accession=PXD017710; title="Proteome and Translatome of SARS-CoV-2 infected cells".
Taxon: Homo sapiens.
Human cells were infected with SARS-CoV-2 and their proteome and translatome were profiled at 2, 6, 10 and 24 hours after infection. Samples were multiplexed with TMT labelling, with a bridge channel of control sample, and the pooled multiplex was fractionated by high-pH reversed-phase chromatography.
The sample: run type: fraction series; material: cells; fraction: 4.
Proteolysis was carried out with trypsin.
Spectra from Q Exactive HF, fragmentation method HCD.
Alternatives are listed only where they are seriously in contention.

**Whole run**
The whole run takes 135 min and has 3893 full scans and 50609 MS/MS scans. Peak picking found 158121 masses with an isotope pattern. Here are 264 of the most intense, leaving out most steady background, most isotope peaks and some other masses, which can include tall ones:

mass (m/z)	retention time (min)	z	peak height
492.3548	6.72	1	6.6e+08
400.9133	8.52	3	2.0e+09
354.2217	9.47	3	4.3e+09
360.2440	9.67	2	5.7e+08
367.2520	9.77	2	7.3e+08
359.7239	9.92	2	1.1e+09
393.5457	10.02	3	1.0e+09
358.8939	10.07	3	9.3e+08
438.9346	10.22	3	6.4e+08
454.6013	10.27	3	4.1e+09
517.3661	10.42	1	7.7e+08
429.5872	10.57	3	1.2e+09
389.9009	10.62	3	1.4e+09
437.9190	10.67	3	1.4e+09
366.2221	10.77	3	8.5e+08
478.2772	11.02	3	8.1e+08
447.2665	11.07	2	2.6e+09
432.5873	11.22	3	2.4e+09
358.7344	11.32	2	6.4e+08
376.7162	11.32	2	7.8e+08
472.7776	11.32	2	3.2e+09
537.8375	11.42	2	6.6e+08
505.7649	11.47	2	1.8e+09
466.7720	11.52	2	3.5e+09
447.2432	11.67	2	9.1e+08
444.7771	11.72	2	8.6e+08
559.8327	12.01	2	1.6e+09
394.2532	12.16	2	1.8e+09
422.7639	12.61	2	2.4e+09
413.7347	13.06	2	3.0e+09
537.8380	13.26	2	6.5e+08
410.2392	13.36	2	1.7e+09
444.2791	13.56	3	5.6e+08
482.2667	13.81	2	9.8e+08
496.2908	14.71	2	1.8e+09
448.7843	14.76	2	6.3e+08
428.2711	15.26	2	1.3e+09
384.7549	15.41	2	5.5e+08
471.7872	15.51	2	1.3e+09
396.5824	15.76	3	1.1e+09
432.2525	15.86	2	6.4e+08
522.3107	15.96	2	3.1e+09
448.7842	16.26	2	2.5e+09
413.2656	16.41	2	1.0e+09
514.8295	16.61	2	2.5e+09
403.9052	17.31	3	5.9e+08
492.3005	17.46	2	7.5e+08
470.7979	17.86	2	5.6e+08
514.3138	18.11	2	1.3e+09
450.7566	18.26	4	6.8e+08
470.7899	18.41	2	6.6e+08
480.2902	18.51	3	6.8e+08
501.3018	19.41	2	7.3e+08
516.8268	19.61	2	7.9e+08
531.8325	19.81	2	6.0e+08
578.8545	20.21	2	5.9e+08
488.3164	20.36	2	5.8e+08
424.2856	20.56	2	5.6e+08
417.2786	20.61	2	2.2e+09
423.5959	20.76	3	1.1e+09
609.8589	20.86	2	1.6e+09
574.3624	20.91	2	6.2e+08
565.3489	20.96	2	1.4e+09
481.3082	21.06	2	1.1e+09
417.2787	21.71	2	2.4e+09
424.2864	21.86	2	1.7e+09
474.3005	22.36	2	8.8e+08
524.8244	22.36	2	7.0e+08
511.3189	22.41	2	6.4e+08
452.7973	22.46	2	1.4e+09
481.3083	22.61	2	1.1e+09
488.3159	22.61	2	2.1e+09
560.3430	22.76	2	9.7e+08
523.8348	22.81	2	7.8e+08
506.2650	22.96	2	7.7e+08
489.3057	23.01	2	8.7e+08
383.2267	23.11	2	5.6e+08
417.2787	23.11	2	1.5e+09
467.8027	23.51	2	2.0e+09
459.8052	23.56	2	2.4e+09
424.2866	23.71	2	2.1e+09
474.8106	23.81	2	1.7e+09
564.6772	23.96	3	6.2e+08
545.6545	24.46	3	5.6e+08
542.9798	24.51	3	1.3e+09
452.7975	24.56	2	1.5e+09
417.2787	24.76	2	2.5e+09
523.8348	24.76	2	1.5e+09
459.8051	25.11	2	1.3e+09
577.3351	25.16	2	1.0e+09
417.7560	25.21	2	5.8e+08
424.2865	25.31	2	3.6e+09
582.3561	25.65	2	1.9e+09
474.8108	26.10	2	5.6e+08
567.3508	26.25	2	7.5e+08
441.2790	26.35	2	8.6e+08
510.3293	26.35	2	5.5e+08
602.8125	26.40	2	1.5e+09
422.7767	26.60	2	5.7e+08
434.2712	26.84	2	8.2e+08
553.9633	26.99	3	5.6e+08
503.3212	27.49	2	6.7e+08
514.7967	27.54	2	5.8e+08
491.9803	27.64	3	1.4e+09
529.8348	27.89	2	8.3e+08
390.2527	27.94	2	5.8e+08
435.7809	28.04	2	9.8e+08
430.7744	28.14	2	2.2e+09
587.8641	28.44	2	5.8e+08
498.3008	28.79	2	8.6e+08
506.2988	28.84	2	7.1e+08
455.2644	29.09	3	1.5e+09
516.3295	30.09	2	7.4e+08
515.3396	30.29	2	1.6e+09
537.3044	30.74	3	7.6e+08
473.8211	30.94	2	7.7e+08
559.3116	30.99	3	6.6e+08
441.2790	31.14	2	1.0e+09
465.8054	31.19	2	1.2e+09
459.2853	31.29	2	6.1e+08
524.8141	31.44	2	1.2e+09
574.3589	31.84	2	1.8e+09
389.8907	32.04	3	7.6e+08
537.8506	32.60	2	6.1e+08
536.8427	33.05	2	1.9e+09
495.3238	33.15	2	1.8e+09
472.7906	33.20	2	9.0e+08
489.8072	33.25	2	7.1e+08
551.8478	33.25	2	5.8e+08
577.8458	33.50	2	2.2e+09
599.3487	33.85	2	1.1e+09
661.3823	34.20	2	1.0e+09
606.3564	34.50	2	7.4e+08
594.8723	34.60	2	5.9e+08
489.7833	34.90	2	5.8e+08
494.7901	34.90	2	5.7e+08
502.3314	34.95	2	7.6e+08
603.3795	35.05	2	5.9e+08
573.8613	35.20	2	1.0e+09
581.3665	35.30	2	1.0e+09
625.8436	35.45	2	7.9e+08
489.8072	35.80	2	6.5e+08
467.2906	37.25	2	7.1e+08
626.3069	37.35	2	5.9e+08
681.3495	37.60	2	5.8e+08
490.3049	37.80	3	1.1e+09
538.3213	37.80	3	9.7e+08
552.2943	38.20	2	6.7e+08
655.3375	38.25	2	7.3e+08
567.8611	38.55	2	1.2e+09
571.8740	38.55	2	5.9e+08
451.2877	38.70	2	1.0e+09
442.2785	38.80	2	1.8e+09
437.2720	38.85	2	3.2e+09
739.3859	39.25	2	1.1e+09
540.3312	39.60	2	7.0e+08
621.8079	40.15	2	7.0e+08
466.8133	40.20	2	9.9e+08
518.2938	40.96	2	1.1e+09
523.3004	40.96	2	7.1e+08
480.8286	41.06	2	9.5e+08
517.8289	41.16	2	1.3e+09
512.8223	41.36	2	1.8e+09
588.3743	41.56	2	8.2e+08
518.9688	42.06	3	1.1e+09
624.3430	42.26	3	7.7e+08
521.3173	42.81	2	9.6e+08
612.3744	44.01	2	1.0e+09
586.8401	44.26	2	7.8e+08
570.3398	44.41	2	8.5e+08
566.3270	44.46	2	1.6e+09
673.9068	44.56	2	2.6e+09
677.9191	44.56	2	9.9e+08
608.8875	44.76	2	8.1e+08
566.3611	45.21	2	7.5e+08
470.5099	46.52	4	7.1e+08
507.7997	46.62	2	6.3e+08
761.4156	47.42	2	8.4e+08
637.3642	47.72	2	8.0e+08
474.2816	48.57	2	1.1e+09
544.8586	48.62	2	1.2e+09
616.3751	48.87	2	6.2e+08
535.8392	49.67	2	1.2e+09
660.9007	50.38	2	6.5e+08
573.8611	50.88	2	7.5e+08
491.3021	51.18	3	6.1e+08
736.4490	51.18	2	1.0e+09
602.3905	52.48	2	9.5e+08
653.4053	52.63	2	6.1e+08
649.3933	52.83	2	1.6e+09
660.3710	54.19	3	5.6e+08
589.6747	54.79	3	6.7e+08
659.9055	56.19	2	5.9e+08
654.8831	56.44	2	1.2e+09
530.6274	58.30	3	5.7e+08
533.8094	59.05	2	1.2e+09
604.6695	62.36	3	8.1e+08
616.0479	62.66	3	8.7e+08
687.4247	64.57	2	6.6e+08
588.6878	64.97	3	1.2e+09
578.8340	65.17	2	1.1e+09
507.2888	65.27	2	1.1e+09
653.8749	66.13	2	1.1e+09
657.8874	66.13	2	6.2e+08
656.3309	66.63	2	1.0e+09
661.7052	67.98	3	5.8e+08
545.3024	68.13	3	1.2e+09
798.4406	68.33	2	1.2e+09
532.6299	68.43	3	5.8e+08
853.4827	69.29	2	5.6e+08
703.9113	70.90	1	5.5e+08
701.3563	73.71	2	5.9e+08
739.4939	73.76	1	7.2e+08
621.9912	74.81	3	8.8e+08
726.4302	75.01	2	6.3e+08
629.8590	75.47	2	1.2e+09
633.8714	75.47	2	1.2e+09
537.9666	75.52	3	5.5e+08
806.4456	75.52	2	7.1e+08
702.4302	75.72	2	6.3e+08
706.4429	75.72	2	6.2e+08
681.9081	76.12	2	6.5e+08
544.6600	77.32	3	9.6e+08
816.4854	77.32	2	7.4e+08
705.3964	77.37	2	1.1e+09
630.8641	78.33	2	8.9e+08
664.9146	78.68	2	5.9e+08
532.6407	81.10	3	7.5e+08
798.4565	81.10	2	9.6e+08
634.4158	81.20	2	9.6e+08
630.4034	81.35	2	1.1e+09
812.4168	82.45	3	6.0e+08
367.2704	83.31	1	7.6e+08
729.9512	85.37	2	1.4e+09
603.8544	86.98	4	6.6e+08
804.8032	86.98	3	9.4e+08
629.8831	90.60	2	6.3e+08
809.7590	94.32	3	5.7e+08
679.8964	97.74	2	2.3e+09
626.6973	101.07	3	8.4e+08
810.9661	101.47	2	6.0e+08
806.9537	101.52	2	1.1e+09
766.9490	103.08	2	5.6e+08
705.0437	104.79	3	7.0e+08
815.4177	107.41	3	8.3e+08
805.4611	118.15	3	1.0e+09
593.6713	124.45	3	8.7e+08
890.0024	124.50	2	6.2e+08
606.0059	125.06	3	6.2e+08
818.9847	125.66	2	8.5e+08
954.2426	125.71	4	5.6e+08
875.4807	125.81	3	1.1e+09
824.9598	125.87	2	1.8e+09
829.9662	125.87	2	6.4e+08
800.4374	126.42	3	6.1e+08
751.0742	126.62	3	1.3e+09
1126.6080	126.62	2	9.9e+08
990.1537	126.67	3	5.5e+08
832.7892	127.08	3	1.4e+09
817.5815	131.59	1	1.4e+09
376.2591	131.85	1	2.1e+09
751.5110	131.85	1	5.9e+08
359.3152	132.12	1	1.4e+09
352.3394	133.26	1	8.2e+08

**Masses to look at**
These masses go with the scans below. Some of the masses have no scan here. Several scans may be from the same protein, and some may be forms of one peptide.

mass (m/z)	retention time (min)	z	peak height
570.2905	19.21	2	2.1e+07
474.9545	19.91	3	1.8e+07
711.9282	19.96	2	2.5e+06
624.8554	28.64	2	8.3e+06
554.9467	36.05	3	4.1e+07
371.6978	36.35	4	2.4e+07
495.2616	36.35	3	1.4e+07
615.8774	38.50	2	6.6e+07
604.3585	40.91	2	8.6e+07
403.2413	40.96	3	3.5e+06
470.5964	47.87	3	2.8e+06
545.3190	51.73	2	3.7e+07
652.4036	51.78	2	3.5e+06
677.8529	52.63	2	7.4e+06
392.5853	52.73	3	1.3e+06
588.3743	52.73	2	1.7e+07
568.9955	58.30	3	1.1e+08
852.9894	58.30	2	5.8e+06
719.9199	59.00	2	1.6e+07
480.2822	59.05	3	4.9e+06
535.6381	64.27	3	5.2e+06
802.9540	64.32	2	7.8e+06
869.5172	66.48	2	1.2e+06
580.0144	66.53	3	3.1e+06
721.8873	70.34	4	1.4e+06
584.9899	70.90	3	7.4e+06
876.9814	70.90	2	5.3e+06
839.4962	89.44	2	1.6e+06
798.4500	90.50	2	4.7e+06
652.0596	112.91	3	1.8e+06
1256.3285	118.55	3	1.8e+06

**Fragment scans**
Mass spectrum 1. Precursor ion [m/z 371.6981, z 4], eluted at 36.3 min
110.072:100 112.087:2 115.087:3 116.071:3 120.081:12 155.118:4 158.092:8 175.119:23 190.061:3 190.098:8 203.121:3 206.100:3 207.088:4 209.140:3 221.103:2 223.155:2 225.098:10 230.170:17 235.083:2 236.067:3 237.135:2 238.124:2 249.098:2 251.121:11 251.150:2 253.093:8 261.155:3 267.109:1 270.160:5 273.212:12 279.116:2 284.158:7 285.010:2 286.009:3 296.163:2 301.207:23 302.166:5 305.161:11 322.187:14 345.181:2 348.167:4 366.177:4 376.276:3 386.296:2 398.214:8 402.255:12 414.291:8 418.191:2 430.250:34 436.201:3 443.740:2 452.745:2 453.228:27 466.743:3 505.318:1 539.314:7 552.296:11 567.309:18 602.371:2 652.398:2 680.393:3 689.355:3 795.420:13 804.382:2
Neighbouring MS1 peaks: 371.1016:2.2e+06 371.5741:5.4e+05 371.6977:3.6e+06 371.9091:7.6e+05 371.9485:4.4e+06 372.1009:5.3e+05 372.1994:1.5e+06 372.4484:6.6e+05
What each peak is: 110.072: imm(H); 112.087: imm(R-NH3); 120.081: imm(F); 158.092: y1-NH3; 175.119: y1; 209.140: int. HV-CO; 223.155: int. HL-CO; 225.098: int. DH-CO; 230.170: whole tag; 237.135: int. HV; 249.098: int. EH-H2O; 251.121: int. MF-CO; 251.150: int. HL; 253.093: int. DH; 267.109: int. EH; 273.212: a1; 279.116: int. MF; 284.158: b3^2+; 301.207: b1; 305.161: y2-NH3; 322.187: y2; 345.181: y5^2+; 366.177: int. HLD; 398.214: b5^2+; 402.255: a2; 430.250: b2; 436.201: y3-NH3; 453.228: y3; 466.743: b6^2+; 539.314: a3; 552.296: y4; 567.309: b3; 652.398: a4; 680.393: b4; 689.355: y5; 795.420: b5; 804.382: y6
Best hit: (tmt)-AEHLDHVMFR [99%]

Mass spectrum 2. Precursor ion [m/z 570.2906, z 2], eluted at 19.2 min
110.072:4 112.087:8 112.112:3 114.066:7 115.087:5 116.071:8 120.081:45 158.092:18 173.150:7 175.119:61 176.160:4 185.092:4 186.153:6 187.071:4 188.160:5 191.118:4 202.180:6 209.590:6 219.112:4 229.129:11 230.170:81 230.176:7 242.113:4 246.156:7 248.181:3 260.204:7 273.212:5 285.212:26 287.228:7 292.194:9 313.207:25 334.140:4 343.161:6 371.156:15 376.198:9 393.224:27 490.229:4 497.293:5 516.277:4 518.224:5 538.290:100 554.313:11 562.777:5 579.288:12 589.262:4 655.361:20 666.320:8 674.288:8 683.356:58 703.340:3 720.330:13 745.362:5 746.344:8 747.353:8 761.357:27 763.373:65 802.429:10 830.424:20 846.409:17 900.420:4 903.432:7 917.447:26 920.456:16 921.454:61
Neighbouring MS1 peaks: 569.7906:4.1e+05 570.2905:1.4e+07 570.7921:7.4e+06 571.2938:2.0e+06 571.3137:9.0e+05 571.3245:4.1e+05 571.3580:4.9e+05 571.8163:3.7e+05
What each peak is: 112.087: imm(R-NH3); 120.081: imm(F); 158.092: y1-NH3; 175.119: y1; 229.129: y2-NH3; 230.170: whole tag; 242.113: int. PSG; 246.156: y2; 334.140: int. GEF; 371.156: int. PSGE; 376.198: y3-NH3; 393.224: y3; 497.293: b3-CH4SO; 518.224: int. PSGEF; 538.290: prec-CH4SO^2+; 554.313: b4-CH4SO; 579.288: y5; 589.262: int. PSGEFA; 666.320: y6; 683.356: b5-CH4SO; 745.362: y7-H2O; 746.344: y7-NH3; 747.353: b5; 763.373: y7; 830.424: b6-CH4SO
Best hit: (tmt)-M(ox)PSGEFAR [99%]

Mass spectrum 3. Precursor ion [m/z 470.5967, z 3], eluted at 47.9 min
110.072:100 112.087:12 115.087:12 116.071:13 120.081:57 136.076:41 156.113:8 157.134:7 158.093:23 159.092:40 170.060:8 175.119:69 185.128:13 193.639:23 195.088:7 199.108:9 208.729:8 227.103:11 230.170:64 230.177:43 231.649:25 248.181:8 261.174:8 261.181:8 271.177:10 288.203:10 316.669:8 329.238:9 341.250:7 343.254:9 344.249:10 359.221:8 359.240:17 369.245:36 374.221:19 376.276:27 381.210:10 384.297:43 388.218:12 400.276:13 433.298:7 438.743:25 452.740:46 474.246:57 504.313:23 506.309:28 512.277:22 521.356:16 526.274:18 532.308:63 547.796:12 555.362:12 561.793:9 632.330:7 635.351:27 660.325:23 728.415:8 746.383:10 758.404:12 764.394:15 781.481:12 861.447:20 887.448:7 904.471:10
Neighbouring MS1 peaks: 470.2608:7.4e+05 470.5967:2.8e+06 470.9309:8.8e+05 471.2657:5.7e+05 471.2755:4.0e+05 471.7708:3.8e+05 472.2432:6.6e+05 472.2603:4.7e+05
What each peak is: 112.087: imm(R-NH3); 120.081: imm(F); 136.076: imm(Y); 158.093: y1-NH3; 175.119: y1; 193.639: b1^2+; 230.170: whole tag; 271.177: y2-NH3; 288.203: y2; 359.240: y3; 388.218: b4^2+; 452.740: b5^2+; 506.309: y4; 526.274: b6^2+; 532.308: b2-NH3; 561.793: b7^2+; 635.351: y5; 746.383: y6-H2O; 758.404: b4-NH3; 764.394: y6; 861.447: y7; 887.448: b5-NH3; 904.471: b5
Best hit: (tmt)-RYPEEFALR [99%]

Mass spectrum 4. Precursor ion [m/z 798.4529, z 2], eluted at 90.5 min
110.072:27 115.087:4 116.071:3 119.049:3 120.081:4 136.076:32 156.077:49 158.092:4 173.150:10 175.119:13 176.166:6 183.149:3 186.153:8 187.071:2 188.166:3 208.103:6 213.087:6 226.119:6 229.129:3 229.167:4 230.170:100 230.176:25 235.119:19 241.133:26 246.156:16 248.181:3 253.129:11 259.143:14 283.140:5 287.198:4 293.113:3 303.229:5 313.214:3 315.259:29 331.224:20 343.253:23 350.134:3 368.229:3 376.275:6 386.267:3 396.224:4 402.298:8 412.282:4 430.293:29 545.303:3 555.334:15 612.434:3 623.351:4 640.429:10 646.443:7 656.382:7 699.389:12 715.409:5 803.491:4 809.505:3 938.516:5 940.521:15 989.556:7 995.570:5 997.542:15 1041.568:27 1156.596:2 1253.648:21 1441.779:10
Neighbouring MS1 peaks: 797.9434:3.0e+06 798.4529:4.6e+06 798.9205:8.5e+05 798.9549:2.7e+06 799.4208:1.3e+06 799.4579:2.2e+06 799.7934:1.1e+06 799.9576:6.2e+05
What each peak is: 158.092: y1-NH3; 175.119: y1; 229.129: y2-NH3; 230.170: whole tag; 246.156: y2; 283.140: int. PQG; 315.259: a1; 343.253: b1; 396.224: int. PQGL; 545.303: y5; 555.334: b3; 656.382: b4; 715.409: y7; 938.516: b7; 940.521: y9; 1041.568: y10; 1156.596: y11; 1253.648: y12
Best hit: (tmt)-LPDTPQGLLGEAR [99%]

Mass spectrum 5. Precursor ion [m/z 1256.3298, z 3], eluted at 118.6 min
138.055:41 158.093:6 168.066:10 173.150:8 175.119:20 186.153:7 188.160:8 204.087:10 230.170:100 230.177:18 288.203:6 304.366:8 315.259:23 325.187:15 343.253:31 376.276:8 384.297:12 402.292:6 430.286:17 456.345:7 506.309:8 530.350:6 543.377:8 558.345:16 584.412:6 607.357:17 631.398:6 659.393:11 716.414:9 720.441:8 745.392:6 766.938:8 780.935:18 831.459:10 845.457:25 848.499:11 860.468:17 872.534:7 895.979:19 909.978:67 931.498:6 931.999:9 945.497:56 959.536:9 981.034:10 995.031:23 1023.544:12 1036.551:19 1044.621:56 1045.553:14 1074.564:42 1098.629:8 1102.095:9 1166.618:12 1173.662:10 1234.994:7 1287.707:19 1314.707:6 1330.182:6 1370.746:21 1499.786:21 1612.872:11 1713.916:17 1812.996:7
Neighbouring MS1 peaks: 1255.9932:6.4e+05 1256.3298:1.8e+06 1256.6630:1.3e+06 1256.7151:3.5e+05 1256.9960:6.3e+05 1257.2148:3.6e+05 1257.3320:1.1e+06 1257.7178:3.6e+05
What each peak is: 158.093: y1-NH3; 175.119: y1; 230.170: whole tag; 288.203: y2; 315.259: a1; 325.187: int. PVQ; 343.253: b1; 402.292: a2; 430.286: b2; 506.309: y4; 530.350: a3; 558.345: b3; 607.357: y5; 631.398: a4; 659.393: b4; 716.414: b9^2+; 720.441: y6; 745.392: int. K(tmt)EEE; 780.935: b10^2+; 845.457: b11^2+; 848.499: y7; 860.468: b6; 909.978: b12^2+; 945.497: b13^2+; 959.536: b7; 995.031: b14^2+; 1036.551: b15-H2O^2+; 1044.621: y9; 1045.553: b15^2+; 1074.564: b8; 1102.095: b16^2+; 1166.618: b17^2+; 1173.662: y10; 1287.707: y11; 1370.746: y12-CH4SO; 1499.786: y13-CH4SO; 1612.872: y14-CH4SO; 1713.916: y15-CH4SO; 1812.996: y16-CH4SO
Best hit: (tmt)-LSQTSNVDK(tmt)EEEAVTIEM(ox)NEPVQLTFALR picked at isotope +1 [99%]

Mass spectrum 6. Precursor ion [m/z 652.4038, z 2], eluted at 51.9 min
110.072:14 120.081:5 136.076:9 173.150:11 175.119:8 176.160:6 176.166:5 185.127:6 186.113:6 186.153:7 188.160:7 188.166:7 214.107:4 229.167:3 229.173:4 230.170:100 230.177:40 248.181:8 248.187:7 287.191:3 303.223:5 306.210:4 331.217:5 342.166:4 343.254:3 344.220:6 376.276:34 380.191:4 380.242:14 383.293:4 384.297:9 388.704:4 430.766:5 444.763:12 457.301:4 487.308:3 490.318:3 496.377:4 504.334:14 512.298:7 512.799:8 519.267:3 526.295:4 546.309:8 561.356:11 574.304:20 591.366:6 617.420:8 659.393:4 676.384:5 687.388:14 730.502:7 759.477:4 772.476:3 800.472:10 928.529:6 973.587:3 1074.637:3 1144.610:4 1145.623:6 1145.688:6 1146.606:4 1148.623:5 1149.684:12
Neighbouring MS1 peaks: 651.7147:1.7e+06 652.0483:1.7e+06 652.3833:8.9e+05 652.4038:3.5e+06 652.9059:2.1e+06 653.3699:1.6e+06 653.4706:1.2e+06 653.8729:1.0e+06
What each peak is: 230.170: whole tag; 303.223: a1; 331.217: b1; 376.276: y1; 487.308: y2-NH3; 504.334: y2; 546.309: a3; 574.304: b3; 617.420: y3; 659.393: a4; 687.388: b4; 730.502: y4; 772.476: a5; 800.472: b5; 928.529: b6; 973.587: y6
Best hit: (tmt)-TNELLQK(tmt) [98%]

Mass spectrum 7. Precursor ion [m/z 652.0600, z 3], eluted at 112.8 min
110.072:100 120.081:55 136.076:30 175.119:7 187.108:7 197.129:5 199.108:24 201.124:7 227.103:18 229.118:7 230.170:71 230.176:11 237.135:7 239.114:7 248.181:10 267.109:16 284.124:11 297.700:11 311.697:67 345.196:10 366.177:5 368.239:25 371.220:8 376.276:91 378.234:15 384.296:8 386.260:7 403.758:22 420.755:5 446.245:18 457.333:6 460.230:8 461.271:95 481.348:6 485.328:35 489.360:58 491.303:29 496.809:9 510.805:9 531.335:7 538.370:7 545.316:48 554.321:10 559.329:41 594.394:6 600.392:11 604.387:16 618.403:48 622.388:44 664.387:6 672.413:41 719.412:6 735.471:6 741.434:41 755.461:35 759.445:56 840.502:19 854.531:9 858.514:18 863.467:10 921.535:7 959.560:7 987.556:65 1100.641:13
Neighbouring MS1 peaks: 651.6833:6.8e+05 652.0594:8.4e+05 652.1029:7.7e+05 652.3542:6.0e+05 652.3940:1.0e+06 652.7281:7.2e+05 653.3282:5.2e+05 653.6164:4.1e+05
What each peak is: 110.072: imm(H); 187.108: int. SV; 201.124: int. LS; 229.118: int. VE; 230.170: whole tag; 237.135: int. VH; 239.114: int. HE-CO; 267.109: int. HE; 345.196: b1; 366.177: int. VHE; 376.276: y1; 378.234: y4^2+; 446.245: b2; 489.360: y2; 531.335: a3; 559.329: b3; 600.392: y3-H2O; 618.403: y3; 672.413: b4; 741.434: b5-H2O; 755.461: y4; 759.445: b5; 840.502: b6-H2O; 854.531: y5; 858.514: b6; 959.560: a7; 987.556: b7; 1100.641: b8
Best hit: (tmt)-DTLLSVEIVHELK(tmt) [99%]

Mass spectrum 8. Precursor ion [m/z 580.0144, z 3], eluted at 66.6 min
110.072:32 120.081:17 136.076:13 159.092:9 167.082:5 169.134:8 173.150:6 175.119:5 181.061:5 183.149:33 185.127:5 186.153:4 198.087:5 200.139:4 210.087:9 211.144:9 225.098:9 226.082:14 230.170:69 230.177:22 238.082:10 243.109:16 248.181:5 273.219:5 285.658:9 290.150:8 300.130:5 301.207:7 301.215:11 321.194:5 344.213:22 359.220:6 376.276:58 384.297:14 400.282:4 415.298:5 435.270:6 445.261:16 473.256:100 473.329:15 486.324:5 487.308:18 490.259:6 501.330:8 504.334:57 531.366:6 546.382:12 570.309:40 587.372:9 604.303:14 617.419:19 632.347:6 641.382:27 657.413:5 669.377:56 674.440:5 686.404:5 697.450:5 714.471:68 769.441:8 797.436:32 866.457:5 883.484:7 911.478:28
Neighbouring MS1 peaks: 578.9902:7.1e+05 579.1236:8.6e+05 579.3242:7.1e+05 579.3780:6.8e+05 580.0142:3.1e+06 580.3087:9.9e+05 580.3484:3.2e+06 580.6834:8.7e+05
What each peak is: 183.149: int. LP-CO; 211.144: int. LP; 230.170: whole tag; 243.109: int. QN; 344.213: b1; 376.276: y1; 445.261: a2; 473.256: b2; 486.324: y2-H2O; 487.308: y2-NH3; 504.334: y2; 570.309: b3; 617.419: y3; 641.382: a4; 669.377: b4; 697.450: y4-NH3; 714.471: y4; 769.441: a5; 797.436: b5; 883.484: a6; 911.478: b6
Best hit: (tmt)-NEPVQNLPIQK(tmt) [99%]

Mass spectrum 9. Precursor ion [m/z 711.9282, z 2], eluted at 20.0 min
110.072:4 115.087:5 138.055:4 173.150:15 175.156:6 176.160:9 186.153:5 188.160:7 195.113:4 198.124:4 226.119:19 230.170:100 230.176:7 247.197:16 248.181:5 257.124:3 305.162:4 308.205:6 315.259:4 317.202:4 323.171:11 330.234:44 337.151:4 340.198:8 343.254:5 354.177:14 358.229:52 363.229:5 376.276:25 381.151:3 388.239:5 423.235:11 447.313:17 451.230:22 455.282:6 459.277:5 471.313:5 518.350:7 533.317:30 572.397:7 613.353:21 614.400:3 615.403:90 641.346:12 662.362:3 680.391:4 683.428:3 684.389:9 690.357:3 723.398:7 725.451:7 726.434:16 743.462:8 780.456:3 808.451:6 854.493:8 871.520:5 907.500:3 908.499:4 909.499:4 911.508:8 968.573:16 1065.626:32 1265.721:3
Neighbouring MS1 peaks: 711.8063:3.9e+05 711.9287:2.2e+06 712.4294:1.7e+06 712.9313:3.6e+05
What each peak is: 195.113: int. PP; 198.124: int. PQ-CO; 226.119: int. PQ; 230.170: whole tag; 257.124: int. QQ; 308.205: y4^2+; 323.171: int. PPQ; 330.234: a1; 354.177: int. PQQ; 358.229: b1; 376.276: y1; 447.313: y2; 451.230: int. PPQQ; 455.282: b2; 518.350: y3; 533.317: y8^2+; 615.403: y4; 680.391: b4; 726.434: y5-NH3; 743.462: y5; 780.456: a5; 808.451: b5; 854.493: y6-NH3; 871.520: y6; 968.573: y7; 1065.626: y8
Best hit: (tmt)-QPPQQPAAK(tmt) [99%]

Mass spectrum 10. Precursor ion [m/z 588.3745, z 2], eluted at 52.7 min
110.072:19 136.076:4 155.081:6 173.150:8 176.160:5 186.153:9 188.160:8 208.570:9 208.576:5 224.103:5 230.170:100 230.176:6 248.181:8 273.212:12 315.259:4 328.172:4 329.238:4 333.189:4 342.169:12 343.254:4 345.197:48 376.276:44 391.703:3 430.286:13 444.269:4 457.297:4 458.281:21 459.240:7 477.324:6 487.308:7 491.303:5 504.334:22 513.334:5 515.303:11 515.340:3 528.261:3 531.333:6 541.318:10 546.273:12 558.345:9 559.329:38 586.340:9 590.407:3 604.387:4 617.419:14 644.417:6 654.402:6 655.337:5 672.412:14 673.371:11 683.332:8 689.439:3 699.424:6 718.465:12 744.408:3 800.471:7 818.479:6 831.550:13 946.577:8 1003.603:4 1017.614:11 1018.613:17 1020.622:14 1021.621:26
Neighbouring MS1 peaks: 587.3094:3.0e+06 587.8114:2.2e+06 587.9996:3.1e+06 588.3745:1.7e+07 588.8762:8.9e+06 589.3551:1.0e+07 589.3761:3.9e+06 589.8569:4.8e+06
What each peak is: 230.170: whole tag; 345.197: b1; 376.276: y1; 430.286: a2; 458.281: b2; 477.324: y2; 487.308: a3; 515.303: b3; 558.345: a4; 586.340: b4; 590.407: y3; 644.417: y4-NH3; 699.424: b5; 718.465: y5; 800.471: b6; 831.550: y6
Best hit: (tmt)-DLGAITK(tmt) [95%]

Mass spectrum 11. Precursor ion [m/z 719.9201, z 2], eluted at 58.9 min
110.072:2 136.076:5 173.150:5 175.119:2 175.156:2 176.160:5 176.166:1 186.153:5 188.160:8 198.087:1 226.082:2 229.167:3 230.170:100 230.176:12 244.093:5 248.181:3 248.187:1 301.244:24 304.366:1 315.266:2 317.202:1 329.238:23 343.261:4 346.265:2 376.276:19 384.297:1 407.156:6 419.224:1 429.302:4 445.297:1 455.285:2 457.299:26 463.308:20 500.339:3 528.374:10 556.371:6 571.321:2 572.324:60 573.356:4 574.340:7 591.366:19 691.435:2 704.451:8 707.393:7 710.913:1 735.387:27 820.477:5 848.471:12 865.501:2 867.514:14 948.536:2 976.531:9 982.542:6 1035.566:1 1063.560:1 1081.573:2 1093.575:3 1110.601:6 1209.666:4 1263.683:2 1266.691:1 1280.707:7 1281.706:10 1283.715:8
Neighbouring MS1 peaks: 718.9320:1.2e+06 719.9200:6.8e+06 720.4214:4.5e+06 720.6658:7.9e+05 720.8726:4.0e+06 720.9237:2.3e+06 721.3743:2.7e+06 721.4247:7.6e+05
What each peak is: 136.076: imm(Y); 230.170: whole tag; 244.093: int. QD; 301.244: a1; 329.238: b1; 376.276: y1; 407.156: int. QDY; 429.302: a2; 445.297: y2-H2O; 457.299: b2; 463.308: y2; 572.324: b3; 573.356: y3-H2O; 574.340: y3-NH3; 591.366: y3; 704.451: y4; 707.393: a4; 710.913: prec-H2O^2+; 735.387: b4; 820.477: a5; 848.471: b5; 867.514: y5; 948.536: a6; 976.531: b6; 982.542: y6; 1035.566: a7; 1063.560: b7; 1093.575: y7-NH3; 1110.601: y7
Best hit: (tmt)-VQDYIQSK(tmt) [99%]

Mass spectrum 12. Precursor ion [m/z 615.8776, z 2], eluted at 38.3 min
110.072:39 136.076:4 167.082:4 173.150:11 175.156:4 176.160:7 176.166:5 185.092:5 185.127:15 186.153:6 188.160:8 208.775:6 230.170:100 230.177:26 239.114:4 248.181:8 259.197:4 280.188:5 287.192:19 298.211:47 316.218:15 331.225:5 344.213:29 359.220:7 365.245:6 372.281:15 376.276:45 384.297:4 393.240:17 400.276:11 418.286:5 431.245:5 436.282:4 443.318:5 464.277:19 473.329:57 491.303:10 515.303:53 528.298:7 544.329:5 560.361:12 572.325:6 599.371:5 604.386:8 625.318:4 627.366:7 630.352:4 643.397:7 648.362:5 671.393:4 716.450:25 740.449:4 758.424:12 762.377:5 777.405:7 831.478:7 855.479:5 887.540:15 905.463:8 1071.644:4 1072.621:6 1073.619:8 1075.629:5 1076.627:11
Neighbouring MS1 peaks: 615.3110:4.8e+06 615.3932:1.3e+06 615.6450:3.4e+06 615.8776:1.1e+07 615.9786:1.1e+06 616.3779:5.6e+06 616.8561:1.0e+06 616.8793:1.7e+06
What each peak is: 230.170: whole tag; 316.218: a1; 344.213: b1; 376.276: y1; 491.303: y2; 528.298: b3; 599.371: a4; 604.386: y3; 627.366: b4; 740.449: b5; 855.479: b6; 887.540: y6
Best hit: (tmt)-NPSVIDK(tmt) [70%]; or (tmt)-NSIVDPK(tmt) [10%]; or something unlisted [20%]
Another sequence also explains some of the peaks.

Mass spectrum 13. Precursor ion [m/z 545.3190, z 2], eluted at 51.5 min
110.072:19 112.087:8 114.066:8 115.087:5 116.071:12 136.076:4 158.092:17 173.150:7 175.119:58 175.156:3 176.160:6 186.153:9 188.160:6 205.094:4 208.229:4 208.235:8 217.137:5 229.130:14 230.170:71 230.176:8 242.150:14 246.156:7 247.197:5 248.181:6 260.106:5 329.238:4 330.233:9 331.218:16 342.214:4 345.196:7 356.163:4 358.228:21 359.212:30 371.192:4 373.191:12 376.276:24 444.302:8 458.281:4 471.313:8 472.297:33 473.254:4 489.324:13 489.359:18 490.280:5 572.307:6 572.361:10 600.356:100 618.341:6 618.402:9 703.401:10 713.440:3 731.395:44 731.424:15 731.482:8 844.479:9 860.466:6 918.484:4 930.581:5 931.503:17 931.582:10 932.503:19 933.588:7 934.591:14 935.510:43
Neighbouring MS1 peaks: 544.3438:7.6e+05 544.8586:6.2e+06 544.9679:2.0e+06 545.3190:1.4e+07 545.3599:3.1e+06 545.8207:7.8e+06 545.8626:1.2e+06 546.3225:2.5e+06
What each peak is: 112.087: imm(R-NH3); 158.092: y1-NH3; 175.119: y1; 229.130: y2-NH3; 230.170: whole tag; 242.150: int. IQ; 246.156: y2; 260.106: int. QM; 331.218: a1; 342.214: y3-NH3; 359.212: b1; 373.191: int. IQM; 444.302: a2; 472.297: b2; 473.254: y4-NH3; 490.280: y4; 572.361: a3; 600.356: b3; 618.341: y5; 703.401: a4; 731.395: b4; 731.424: y6; 844.479: b5
Best hit: (tmt)-EIQMLAR [99%]

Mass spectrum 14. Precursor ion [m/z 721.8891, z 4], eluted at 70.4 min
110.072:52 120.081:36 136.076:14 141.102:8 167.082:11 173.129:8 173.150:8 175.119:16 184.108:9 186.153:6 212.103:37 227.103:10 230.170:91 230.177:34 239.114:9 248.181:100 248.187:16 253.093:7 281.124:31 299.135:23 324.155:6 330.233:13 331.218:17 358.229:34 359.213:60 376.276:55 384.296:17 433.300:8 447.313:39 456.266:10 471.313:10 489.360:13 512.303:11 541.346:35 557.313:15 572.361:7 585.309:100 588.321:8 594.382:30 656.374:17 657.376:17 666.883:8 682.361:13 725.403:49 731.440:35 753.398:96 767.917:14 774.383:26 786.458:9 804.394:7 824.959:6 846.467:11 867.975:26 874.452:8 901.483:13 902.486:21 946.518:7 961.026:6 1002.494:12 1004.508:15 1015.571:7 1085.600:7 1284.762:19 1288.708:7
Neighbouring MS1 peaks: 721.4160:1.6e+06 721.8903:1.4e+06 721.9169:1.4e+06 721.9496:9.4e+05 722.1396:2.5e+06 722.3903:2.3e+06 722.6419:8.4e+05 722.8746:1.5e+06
What each peak is: no assignments
Best hit: not identified

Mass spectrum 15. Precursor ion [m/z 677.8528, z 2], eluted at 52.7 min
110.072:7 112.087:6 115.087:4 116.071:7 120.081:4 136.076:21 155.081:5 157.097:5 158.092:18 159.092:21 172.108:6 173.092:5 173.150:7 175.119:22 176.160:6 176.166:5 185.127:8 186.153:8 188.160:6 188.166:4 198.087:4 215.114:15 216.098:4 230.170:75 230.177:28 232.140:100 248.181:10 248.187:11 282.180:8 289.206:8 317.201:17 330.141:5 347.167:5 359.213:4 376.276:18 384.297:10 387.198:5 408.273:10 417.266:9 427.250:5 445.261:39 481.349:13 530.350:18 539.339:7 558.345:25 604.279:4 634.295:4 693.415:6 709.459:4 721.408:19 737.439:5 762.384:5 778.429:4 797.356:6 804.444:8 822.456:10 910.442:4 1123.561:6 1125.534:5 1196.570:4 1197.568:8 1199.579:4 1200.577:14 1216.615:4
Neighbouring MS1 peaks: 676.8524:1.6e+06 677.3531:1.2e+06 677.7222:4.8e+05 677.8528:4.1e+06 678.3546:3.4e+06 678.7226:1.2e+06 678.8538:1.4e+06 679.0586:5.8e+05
What each peak is: 112.087: imm(R-NH3); 136.076: imm(Y); 158.092: y1-NH3; 159.092: imm(W); 175.119: y1; 215.114: y2-NH3; 230.170: whole tag; 232.140: y2; 289.206: a1; 317.201: b1; 330.141: y3-NH3; 347.167: y3; 417.266: a2; 427.250: b2-H2O; 445.261: b2; 530.350: a3; 558.345: b3; 634.295: y5; 693.415: a4; 721.408: b4; 797.356: y6; 804.444: b5-H2O; 822.456: b5; 910.442: y7; 1123.561: b7
Best hit: (tmt)-SQIYTWDGR [99%]

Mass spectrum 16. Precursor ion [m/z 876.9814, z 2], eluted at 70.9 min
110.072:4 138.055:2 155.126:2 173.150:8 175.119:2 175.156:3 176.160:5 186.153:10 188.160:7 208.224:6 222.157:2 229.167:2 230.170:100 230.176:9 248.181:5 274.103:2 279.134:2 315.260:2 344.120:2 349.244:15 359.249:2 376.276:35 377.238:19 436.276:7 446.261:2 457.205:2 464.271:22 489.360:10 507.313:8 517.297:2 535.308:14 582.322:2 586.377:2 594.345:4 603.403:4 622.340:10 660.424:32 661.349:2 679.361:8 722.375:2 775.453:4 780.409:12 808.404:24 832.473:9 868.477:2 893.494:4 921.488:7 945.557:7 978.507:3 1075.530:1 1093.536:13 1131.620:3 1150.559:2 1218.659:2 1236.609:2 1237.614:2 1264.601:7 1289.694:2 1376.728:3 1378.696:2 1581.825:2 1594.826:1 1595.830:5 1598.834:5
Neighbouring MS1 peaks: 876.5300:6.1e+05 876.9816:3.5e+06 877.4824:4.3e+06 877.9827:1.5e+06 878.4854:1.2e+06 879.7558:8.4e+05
What each peak is: 230.170: whole tag; 274.103: int. SGE; 344.120: int. GN(deam)GN; 349.244: a1; 359.249: y1-NH3; 376.276: y1; 377.238: b1; 436.276: a2; 446.261: b2-H2O; 464.271: b2; 489.360: y2; 507.313: a3; 517.297: b3-H2O; 535.308: b3; 586.377: y3-NH3; 594.345: a4; 603.403: y3; 622.340: b4; 660.424: y4; 661.349: b5-H2O; 679.361: b5; 775.453: y5; 780.409: a6; 808.404: b6; 832.473: y6; 893.494: a7; 921.488: b7; 945.557: y7; 978.507: b8; 1075.530: b9-H2O; 1093.536: b9; 1131.620: y9; 1150.559: b10; 1218.659: y10; 1236.609: a11; 1237.614: a11 iso1; 1264.601: b11; 1289.694: y11; 1376.728: y12
Best hit: (tmt)-FSASGELGN(deam)GNIK(tmt) [99%]

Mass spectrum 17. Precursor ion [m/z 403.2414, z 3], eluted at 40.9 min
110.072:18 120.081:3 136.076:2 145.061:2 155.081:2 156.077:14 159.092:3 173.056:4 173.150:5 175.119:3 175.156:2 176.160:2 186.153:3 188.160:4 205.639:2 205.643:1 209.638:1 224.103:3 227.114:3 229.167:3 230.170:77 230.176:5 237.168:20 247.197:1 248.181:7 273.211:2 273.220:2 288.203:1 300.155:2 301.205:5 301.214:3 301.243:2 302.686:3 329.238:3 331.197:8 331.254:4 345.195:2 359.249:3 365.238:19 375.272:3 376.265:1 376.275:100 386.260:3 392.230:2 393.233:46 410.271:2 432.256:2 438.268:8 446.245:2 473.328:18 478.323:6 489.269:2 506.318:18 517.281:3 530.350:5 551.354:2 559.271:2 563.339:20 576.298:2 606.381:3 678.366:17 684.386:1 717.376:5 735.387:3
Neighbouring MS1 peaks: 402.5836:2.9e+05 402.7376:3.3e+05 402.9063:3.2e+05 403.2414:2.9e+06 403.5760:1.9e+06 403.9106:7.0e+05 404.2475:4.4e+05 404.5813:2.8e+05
What each peak is: 136.076: imm(Y); 145.061: int. GD-CO; 155.081: int. GP; 173.056: int. GD; 230.170: whole tag; 237.168: y2^2+; 359.249: y1-NH3; 365.238: a1; 376.275: y1; 393.233: b1; 473.328: y2; 478.323: a2; 506.318: b2; 530.350: y3; 563.339: b3; 678.366: b4; 684.386: y5-H2O; 717.376: b5-H2O; 735.387: b5
Best hit: (tmt)-YLGDGPK(tmt) [99%]

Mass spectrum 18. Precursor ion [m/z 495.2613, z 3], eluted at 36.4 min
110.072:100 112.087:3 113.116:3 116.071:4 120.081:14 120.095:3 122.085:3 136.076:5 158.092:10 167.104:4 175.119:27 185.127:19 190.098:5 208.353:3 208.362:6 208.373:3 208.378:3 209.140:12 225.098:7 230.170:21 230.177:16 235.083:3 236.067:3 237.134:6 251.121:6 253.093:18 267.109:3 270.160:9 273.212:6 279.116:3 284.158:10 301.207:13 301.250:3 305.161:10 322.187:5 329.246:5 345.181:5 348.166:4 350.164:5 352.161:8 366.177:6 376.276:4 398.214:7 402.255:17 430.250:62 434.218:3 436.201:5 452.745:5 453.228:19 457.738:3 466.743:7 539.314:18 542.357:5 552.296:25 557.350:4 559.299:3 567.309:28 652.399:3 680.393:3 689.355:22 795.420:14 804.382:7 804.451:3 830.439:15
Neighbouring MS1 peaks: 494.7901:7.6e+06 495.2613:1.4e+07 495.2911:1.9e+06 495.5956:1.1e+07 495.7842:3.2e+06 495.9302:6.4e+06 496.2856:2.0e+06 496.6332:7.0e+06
The same neutral mass as scan 1, at another charge and at about the same time. Shared peaks include that scan's b6^2+, y1, y2, y3, y4, y5, y5^2+ and y6.
What each peak is: 110.072: imm(H); 112.087: imm(R-NH3); 120.081: imm(F); 158.092: y1-NH3; 175.119: y1; 209.140: int. HV-CO; 225.098: int. DH-CO; 230.170: whole tag; 237.134: int. HV; 251.121: int. MF-CO; 253.093: int. DH; 267.109: int. EH; 273.212: a1; 279.116: int. MF; 284.158: b3^2+; 301.207: b1; 305.161: y2-NH3; 322.187: y2; 345.181: y5^2+; 352.161: int. DHV; 366.177: int. HLD; 398.214: b5^2+; 402.255: a2; 430.250: b2; 436.201: y3-NH3; 453.228: y3; 457.738: b6-H2O^2+; 466.743: b6^2+; 539.314: a3; 552.296: y4; 567.309: b3; 652.399: a4; 680.393: b4; 689.355: y5; 795.420: b5; 804.382: y6
Best hit: (tmt)-AEHLDHVMFR [99%]

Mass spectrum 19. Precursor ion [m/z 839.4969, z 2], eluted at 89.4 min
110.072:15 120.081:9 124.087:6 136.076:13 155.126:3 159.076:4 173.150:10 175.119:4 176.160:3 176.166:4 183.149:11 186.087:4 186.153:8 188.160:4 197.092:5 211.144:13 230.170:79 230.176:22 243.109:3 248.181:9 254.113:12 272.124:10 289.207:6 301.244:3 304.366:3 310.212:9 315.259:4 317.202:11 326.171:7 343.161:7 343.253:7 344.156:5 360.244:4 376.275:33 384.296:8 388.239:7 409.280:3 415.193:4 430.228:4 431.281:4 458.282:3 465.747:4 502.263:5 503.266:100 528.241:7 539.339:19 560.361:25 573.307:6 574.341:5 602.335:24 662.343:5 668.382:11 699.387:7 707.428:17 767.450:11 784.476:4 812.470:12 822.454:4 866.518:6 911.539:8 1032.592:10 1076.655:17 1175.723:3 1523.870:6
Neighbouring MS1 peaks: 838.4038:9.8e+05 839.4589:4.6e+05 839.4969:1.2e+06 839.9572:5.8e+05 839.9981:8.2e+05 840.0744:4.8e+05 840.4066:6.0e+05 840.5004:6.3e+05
What each peak is: 136.076: imm(Y); 183.149: int. PL-CO; 211.144: int. PL; 230.170: whole tag; 289.207: a1; 310.212: int. VPL; 317.202: b1; 360.244: a2; 376.275: y1; 388.239: b2; 409.280: int. VPLV; 503.266: b3; 539.339: y2; 574.341: a4; 602.335: b4; 668.382: y3; 699.387: b5; 767.450: y4; 784.476: a6; 812.470: b6; 866.518: y5; 911.539: b7; 1076.655: y7; 1175.723: y8
Best hit: (tmt)-SADVPLVVEYK(tmt) [99%]

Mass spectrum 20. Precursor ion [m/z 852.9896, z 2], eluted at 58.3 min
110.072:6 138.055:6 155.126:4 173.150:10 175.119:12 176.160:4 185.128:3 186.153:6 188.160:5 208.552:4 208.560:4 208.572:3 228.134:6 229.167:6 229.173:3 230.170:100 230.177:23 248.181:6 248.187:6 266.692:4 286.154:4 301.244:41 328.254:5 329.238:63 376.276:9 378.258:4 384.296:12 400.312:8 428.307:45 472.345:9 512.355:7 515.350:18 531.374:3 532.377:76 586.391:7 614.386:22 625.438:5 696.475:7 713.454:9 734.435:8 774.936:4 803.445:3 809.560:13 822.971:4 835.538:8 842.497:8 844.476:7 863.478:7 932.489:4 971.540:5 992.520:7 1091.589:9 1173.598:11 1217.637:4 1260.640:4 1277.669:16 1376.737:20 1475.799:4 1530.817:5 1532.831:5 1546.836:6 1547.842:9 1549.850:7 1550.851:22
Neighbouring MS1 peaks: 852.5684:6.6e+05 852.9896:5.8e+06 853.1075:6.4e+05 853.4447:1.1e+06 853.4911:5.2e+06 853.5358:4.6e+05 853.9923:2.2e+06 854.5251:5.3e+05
What each peak is: 175.119: y1; 230.170: whole tag; 286.154: int. VW; 301.244: a1; 329.238: b1; 400.312: a2; 428.307: b2; 515.350: y2-NH3; 532.377: y2; 586.391: a3; 614.386: b3; 713.454: b4; 734.435: y4; 842.497: b5; 844.476: prec-NH3^2+; 863.478: y5; 971.540: b6; 992.520: y6; 1091.589: y7; 1173.598: b8; 1260.640: y8-NH3; 1277.669: y8; 1376.737: y9
Best hit: (tmt)-VVWVEESDK(tmt)R [99%]

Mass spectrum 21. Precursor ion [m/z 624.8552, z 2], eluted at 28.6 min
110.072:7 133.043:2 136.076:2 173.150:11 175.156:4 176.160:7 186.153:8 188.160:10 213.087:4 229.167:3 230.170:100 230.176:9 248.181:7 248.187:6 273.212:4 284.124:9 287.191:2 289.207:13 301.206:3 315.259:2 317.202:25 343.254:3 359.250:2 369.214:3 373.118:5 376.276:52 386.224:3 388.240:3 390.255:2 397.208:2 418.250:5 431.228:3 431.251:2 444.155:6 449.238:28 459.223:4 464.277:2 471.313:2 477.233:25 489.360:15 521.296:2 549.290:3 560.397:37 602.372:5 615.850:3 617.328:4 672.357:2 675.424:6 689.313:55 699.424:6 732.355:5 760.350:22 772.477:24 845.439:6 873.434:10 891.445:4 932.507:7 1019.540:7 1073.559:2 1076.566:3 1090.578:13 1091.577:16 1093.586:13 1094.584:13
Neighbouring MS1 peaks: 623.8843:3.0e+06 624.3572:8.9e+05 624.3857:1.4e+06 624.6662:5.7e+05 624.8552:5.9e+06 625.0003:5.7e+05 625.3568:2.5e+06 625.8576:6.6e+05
What each peak is: 133.043: imm(C(cam)); 213.087: int. PD; 230.170: whole tag; 284.124: int. PDA; 289.207: a1; 317.202: b1; 359.250: y1-NH3; 373.118: int. C(cam)PD; 376.276: y1; 397.208: int. PDAI; 444.155: int. C(cam)PDA; 449.238: a2; 459.223: b2-H2O; 477.233: b2; 489.360: y2; 560.397: y3; 615.850: prec-H2O^2+; 675.424: y4; 689.313: b4; 732.355: a5; 760.350: b5; 772.477: y5; 845.439: a6; 873.434: b6; 932.507: y6
Best hit: (tmt)-SC(cam)PDAIK(tmt) [99%]

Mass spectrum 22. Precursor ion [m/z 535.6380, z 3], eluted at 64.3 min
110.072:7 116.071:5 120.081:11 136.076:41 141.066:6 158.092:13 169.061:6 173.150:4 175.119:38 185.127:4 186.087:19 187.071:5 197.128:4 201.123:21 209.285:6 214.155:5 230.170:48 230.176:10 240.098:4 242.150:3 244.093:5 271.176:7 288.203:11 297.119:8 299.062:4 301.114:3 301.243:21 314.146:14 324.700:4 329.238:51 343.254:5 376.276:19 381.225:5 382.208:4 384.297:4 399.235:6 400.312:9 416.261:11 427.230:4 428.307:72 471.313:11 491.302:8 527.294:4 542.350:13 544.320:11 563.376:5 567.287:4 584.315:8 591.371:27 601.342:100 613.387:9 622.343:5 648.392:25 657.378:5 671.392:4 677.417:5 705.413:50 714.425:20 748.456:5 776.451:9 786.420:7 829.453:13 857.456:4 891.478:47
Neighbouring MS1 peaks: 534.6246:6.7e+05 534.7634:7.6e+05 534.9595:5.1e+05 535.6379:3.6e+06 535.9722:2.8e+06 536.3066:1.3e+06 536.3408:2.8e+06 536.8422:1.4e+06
What each peak is: 136.076: imm(Y); 158.092: y1-NH3; 175.119: y1; 186.087: int. GQ; 187.071: int. AD; 214.155: int. QI-CO; 230.170: whole tag; 242.150: int. QI; 244.093: int. GAD; 271.176: y2-NH3; 288.203: y2; 301.114: int. GGAD; 301.243: a1; 314.146: int. GQQ; 329.238: b1; 399.235: y3-NH3; 400.312: a2; 416.261: y3; 427.230: int. IGQQ; 428.307: b2; 527.294: y4-NH3; 544.320: y4; 563.376: a3; 584.315: y5-NH3; 591.371: b3; 601.342: y5; 648.392: b4; 677.417: a5; 705.413: b5; 714.425: y6; 748.456: a6; 776.451: b6; 829.453: y7; 891.478: b7
Best hit: (tmt)-VVYGGADIGQQIR [99%]

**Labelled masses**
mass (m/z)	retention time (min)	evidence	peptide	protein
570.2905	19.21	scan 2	(tmt)-M(ox)PSGEFAR	PCNA
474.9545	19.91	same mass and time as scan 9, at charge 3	(tmt)-QPPQQPAAK(tmt)	CCDC86
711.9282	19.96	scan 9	(tmt)-QPPQQPAAK(tmt)	CCDC86
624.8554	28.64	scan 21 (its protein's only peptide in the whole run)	(tmt)-SC(cam)PDAIK(tmt)	CD9 (rests on one peptide)
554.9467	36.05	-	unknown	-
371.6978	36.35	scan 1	(tmt)-AEHLDHVMFR	PGM3
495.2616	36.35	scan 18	(tmt)-AEHLDHVMFR	PGM3
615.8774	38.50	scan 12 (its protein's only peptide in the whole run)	(tmt)-NPSVIDK(tmt) (uncertain)	TIMMDC1, if the peptide is right (rests on one peptide)
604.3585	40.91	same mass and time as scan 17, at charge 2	(tmt)-YLGDGPK(tmt)	PSMC1
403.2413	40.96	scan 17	(tmt)-YLGDGPK(tmt)	PSMC1
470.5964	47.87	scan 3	(tmt)-RYPEEFALR	PFKFB2
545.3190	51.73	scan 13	(tmt)-EIQMLAR	DDX3X (or a close relative)
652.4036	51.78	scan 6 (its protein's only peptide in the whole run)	(tmt)-TNELLQK(tmt)	UNG (rests on one peptide)
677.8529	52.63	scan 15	(tmt)-SQIYTWDGR	CMTR1
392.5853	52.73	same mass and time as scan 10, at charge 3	(tmt)-DLGAITK(tmt)	PGM3 (or a close relative)
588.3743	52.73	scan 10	(tmt)-DLGAITK(tmt)	PGM3 (or a close relative)
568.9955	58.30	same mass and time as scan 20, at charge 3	(tmt)-VVWVEESDK(tmt)R	DDX3X
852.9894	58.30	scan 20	(tmt)-VVWVEESDK(tmt)R	DDX3X
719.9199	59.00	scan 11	(tmt)-VQDYIQSK(tmt)	PFKFB2
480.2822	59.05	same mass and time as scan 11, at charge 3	(tmt)-VQDYIQSK(tmt)	PFKFB2
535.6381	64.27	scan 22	(tmt)-VVYGGADIGQQIR	DDX3X (or a close relative)
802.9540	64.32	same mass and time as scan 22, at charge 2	(tmt)-VVYGGADIGQQIR	DDX3X (or a close relative)
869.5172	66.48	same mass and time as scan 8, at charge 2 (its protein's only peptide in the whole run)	(tmt)-NEPVQNLPIQK(tmt)	PLD1 (rests on one peptide)
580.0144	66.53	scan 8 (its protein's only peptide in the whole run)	(tmt)-NEPVQNLPIQK(tmt)	PLD1 (rests on one peptide)
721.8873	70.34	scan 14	unknown	-
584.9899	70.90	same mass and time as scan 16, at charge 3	(tmt)-FSASGELGN(deam)GNIK(tmt)	PCNA
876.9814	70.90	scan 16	(tmt)-FSASGELGN(deam)GNIK(tmt)	PCNA
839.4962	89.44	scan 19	(tmt)-SADVPLVVEYK(tmt)	PCNA
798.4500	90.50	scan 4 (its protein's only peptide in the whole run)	(tmt)-LPDTPQGLLGEAR	ENG (rests on one peptide)
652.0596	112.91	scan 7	(tmt)-DTLLSVEIVHELK(tmt)	CMTR1
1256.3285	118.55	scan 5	(tmt)-LSQTSNVDK(tmt)EEEAVTIEM(ox)NEPVQLTFALR picked at isotope +1	PCNA

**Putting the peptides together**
- Scans 1, 10 and 18: 2 peptides of Phosphoacetylglucosamine mutase (PGM3, O95394). These scans cover residues 2-8 and 32-41 of its 542 residues. 1 of the peptides could also come from a close relative.
- Scans 2, 5, 16 and 19: 4 peptides of Proliferating cell nuclear antigen (PCNA, P12004). These scans cover residues 139-146, 169-210 and 230-240 of its 261 residues.
- Scans 3 and 11: 2 peptides of 6-phosphofructo-2-kinase/fructose-2,6-bisphosphatase 2 (PFKFB2, O60825). These scans cover residues 230-237 and 343-351 of its 505 residues.
- Scans 7 and 15: 2 peptides of Cap-specific mRNA (nucleoside-2'-O-)-methyltransferase 1 (CMTR1, Q8N1G2). These scans cover residues 609-617 and 634-646 of its 835 residues.
- Scans 13, 20 and 22: 3 peptides of ATP-dependent RNA helicase DDX3X (DDX3X, O00571). These scans cover residues 299-311, 388-394 and 419-428 of its 662 residues. 2 of the peptides could also come from a close relative.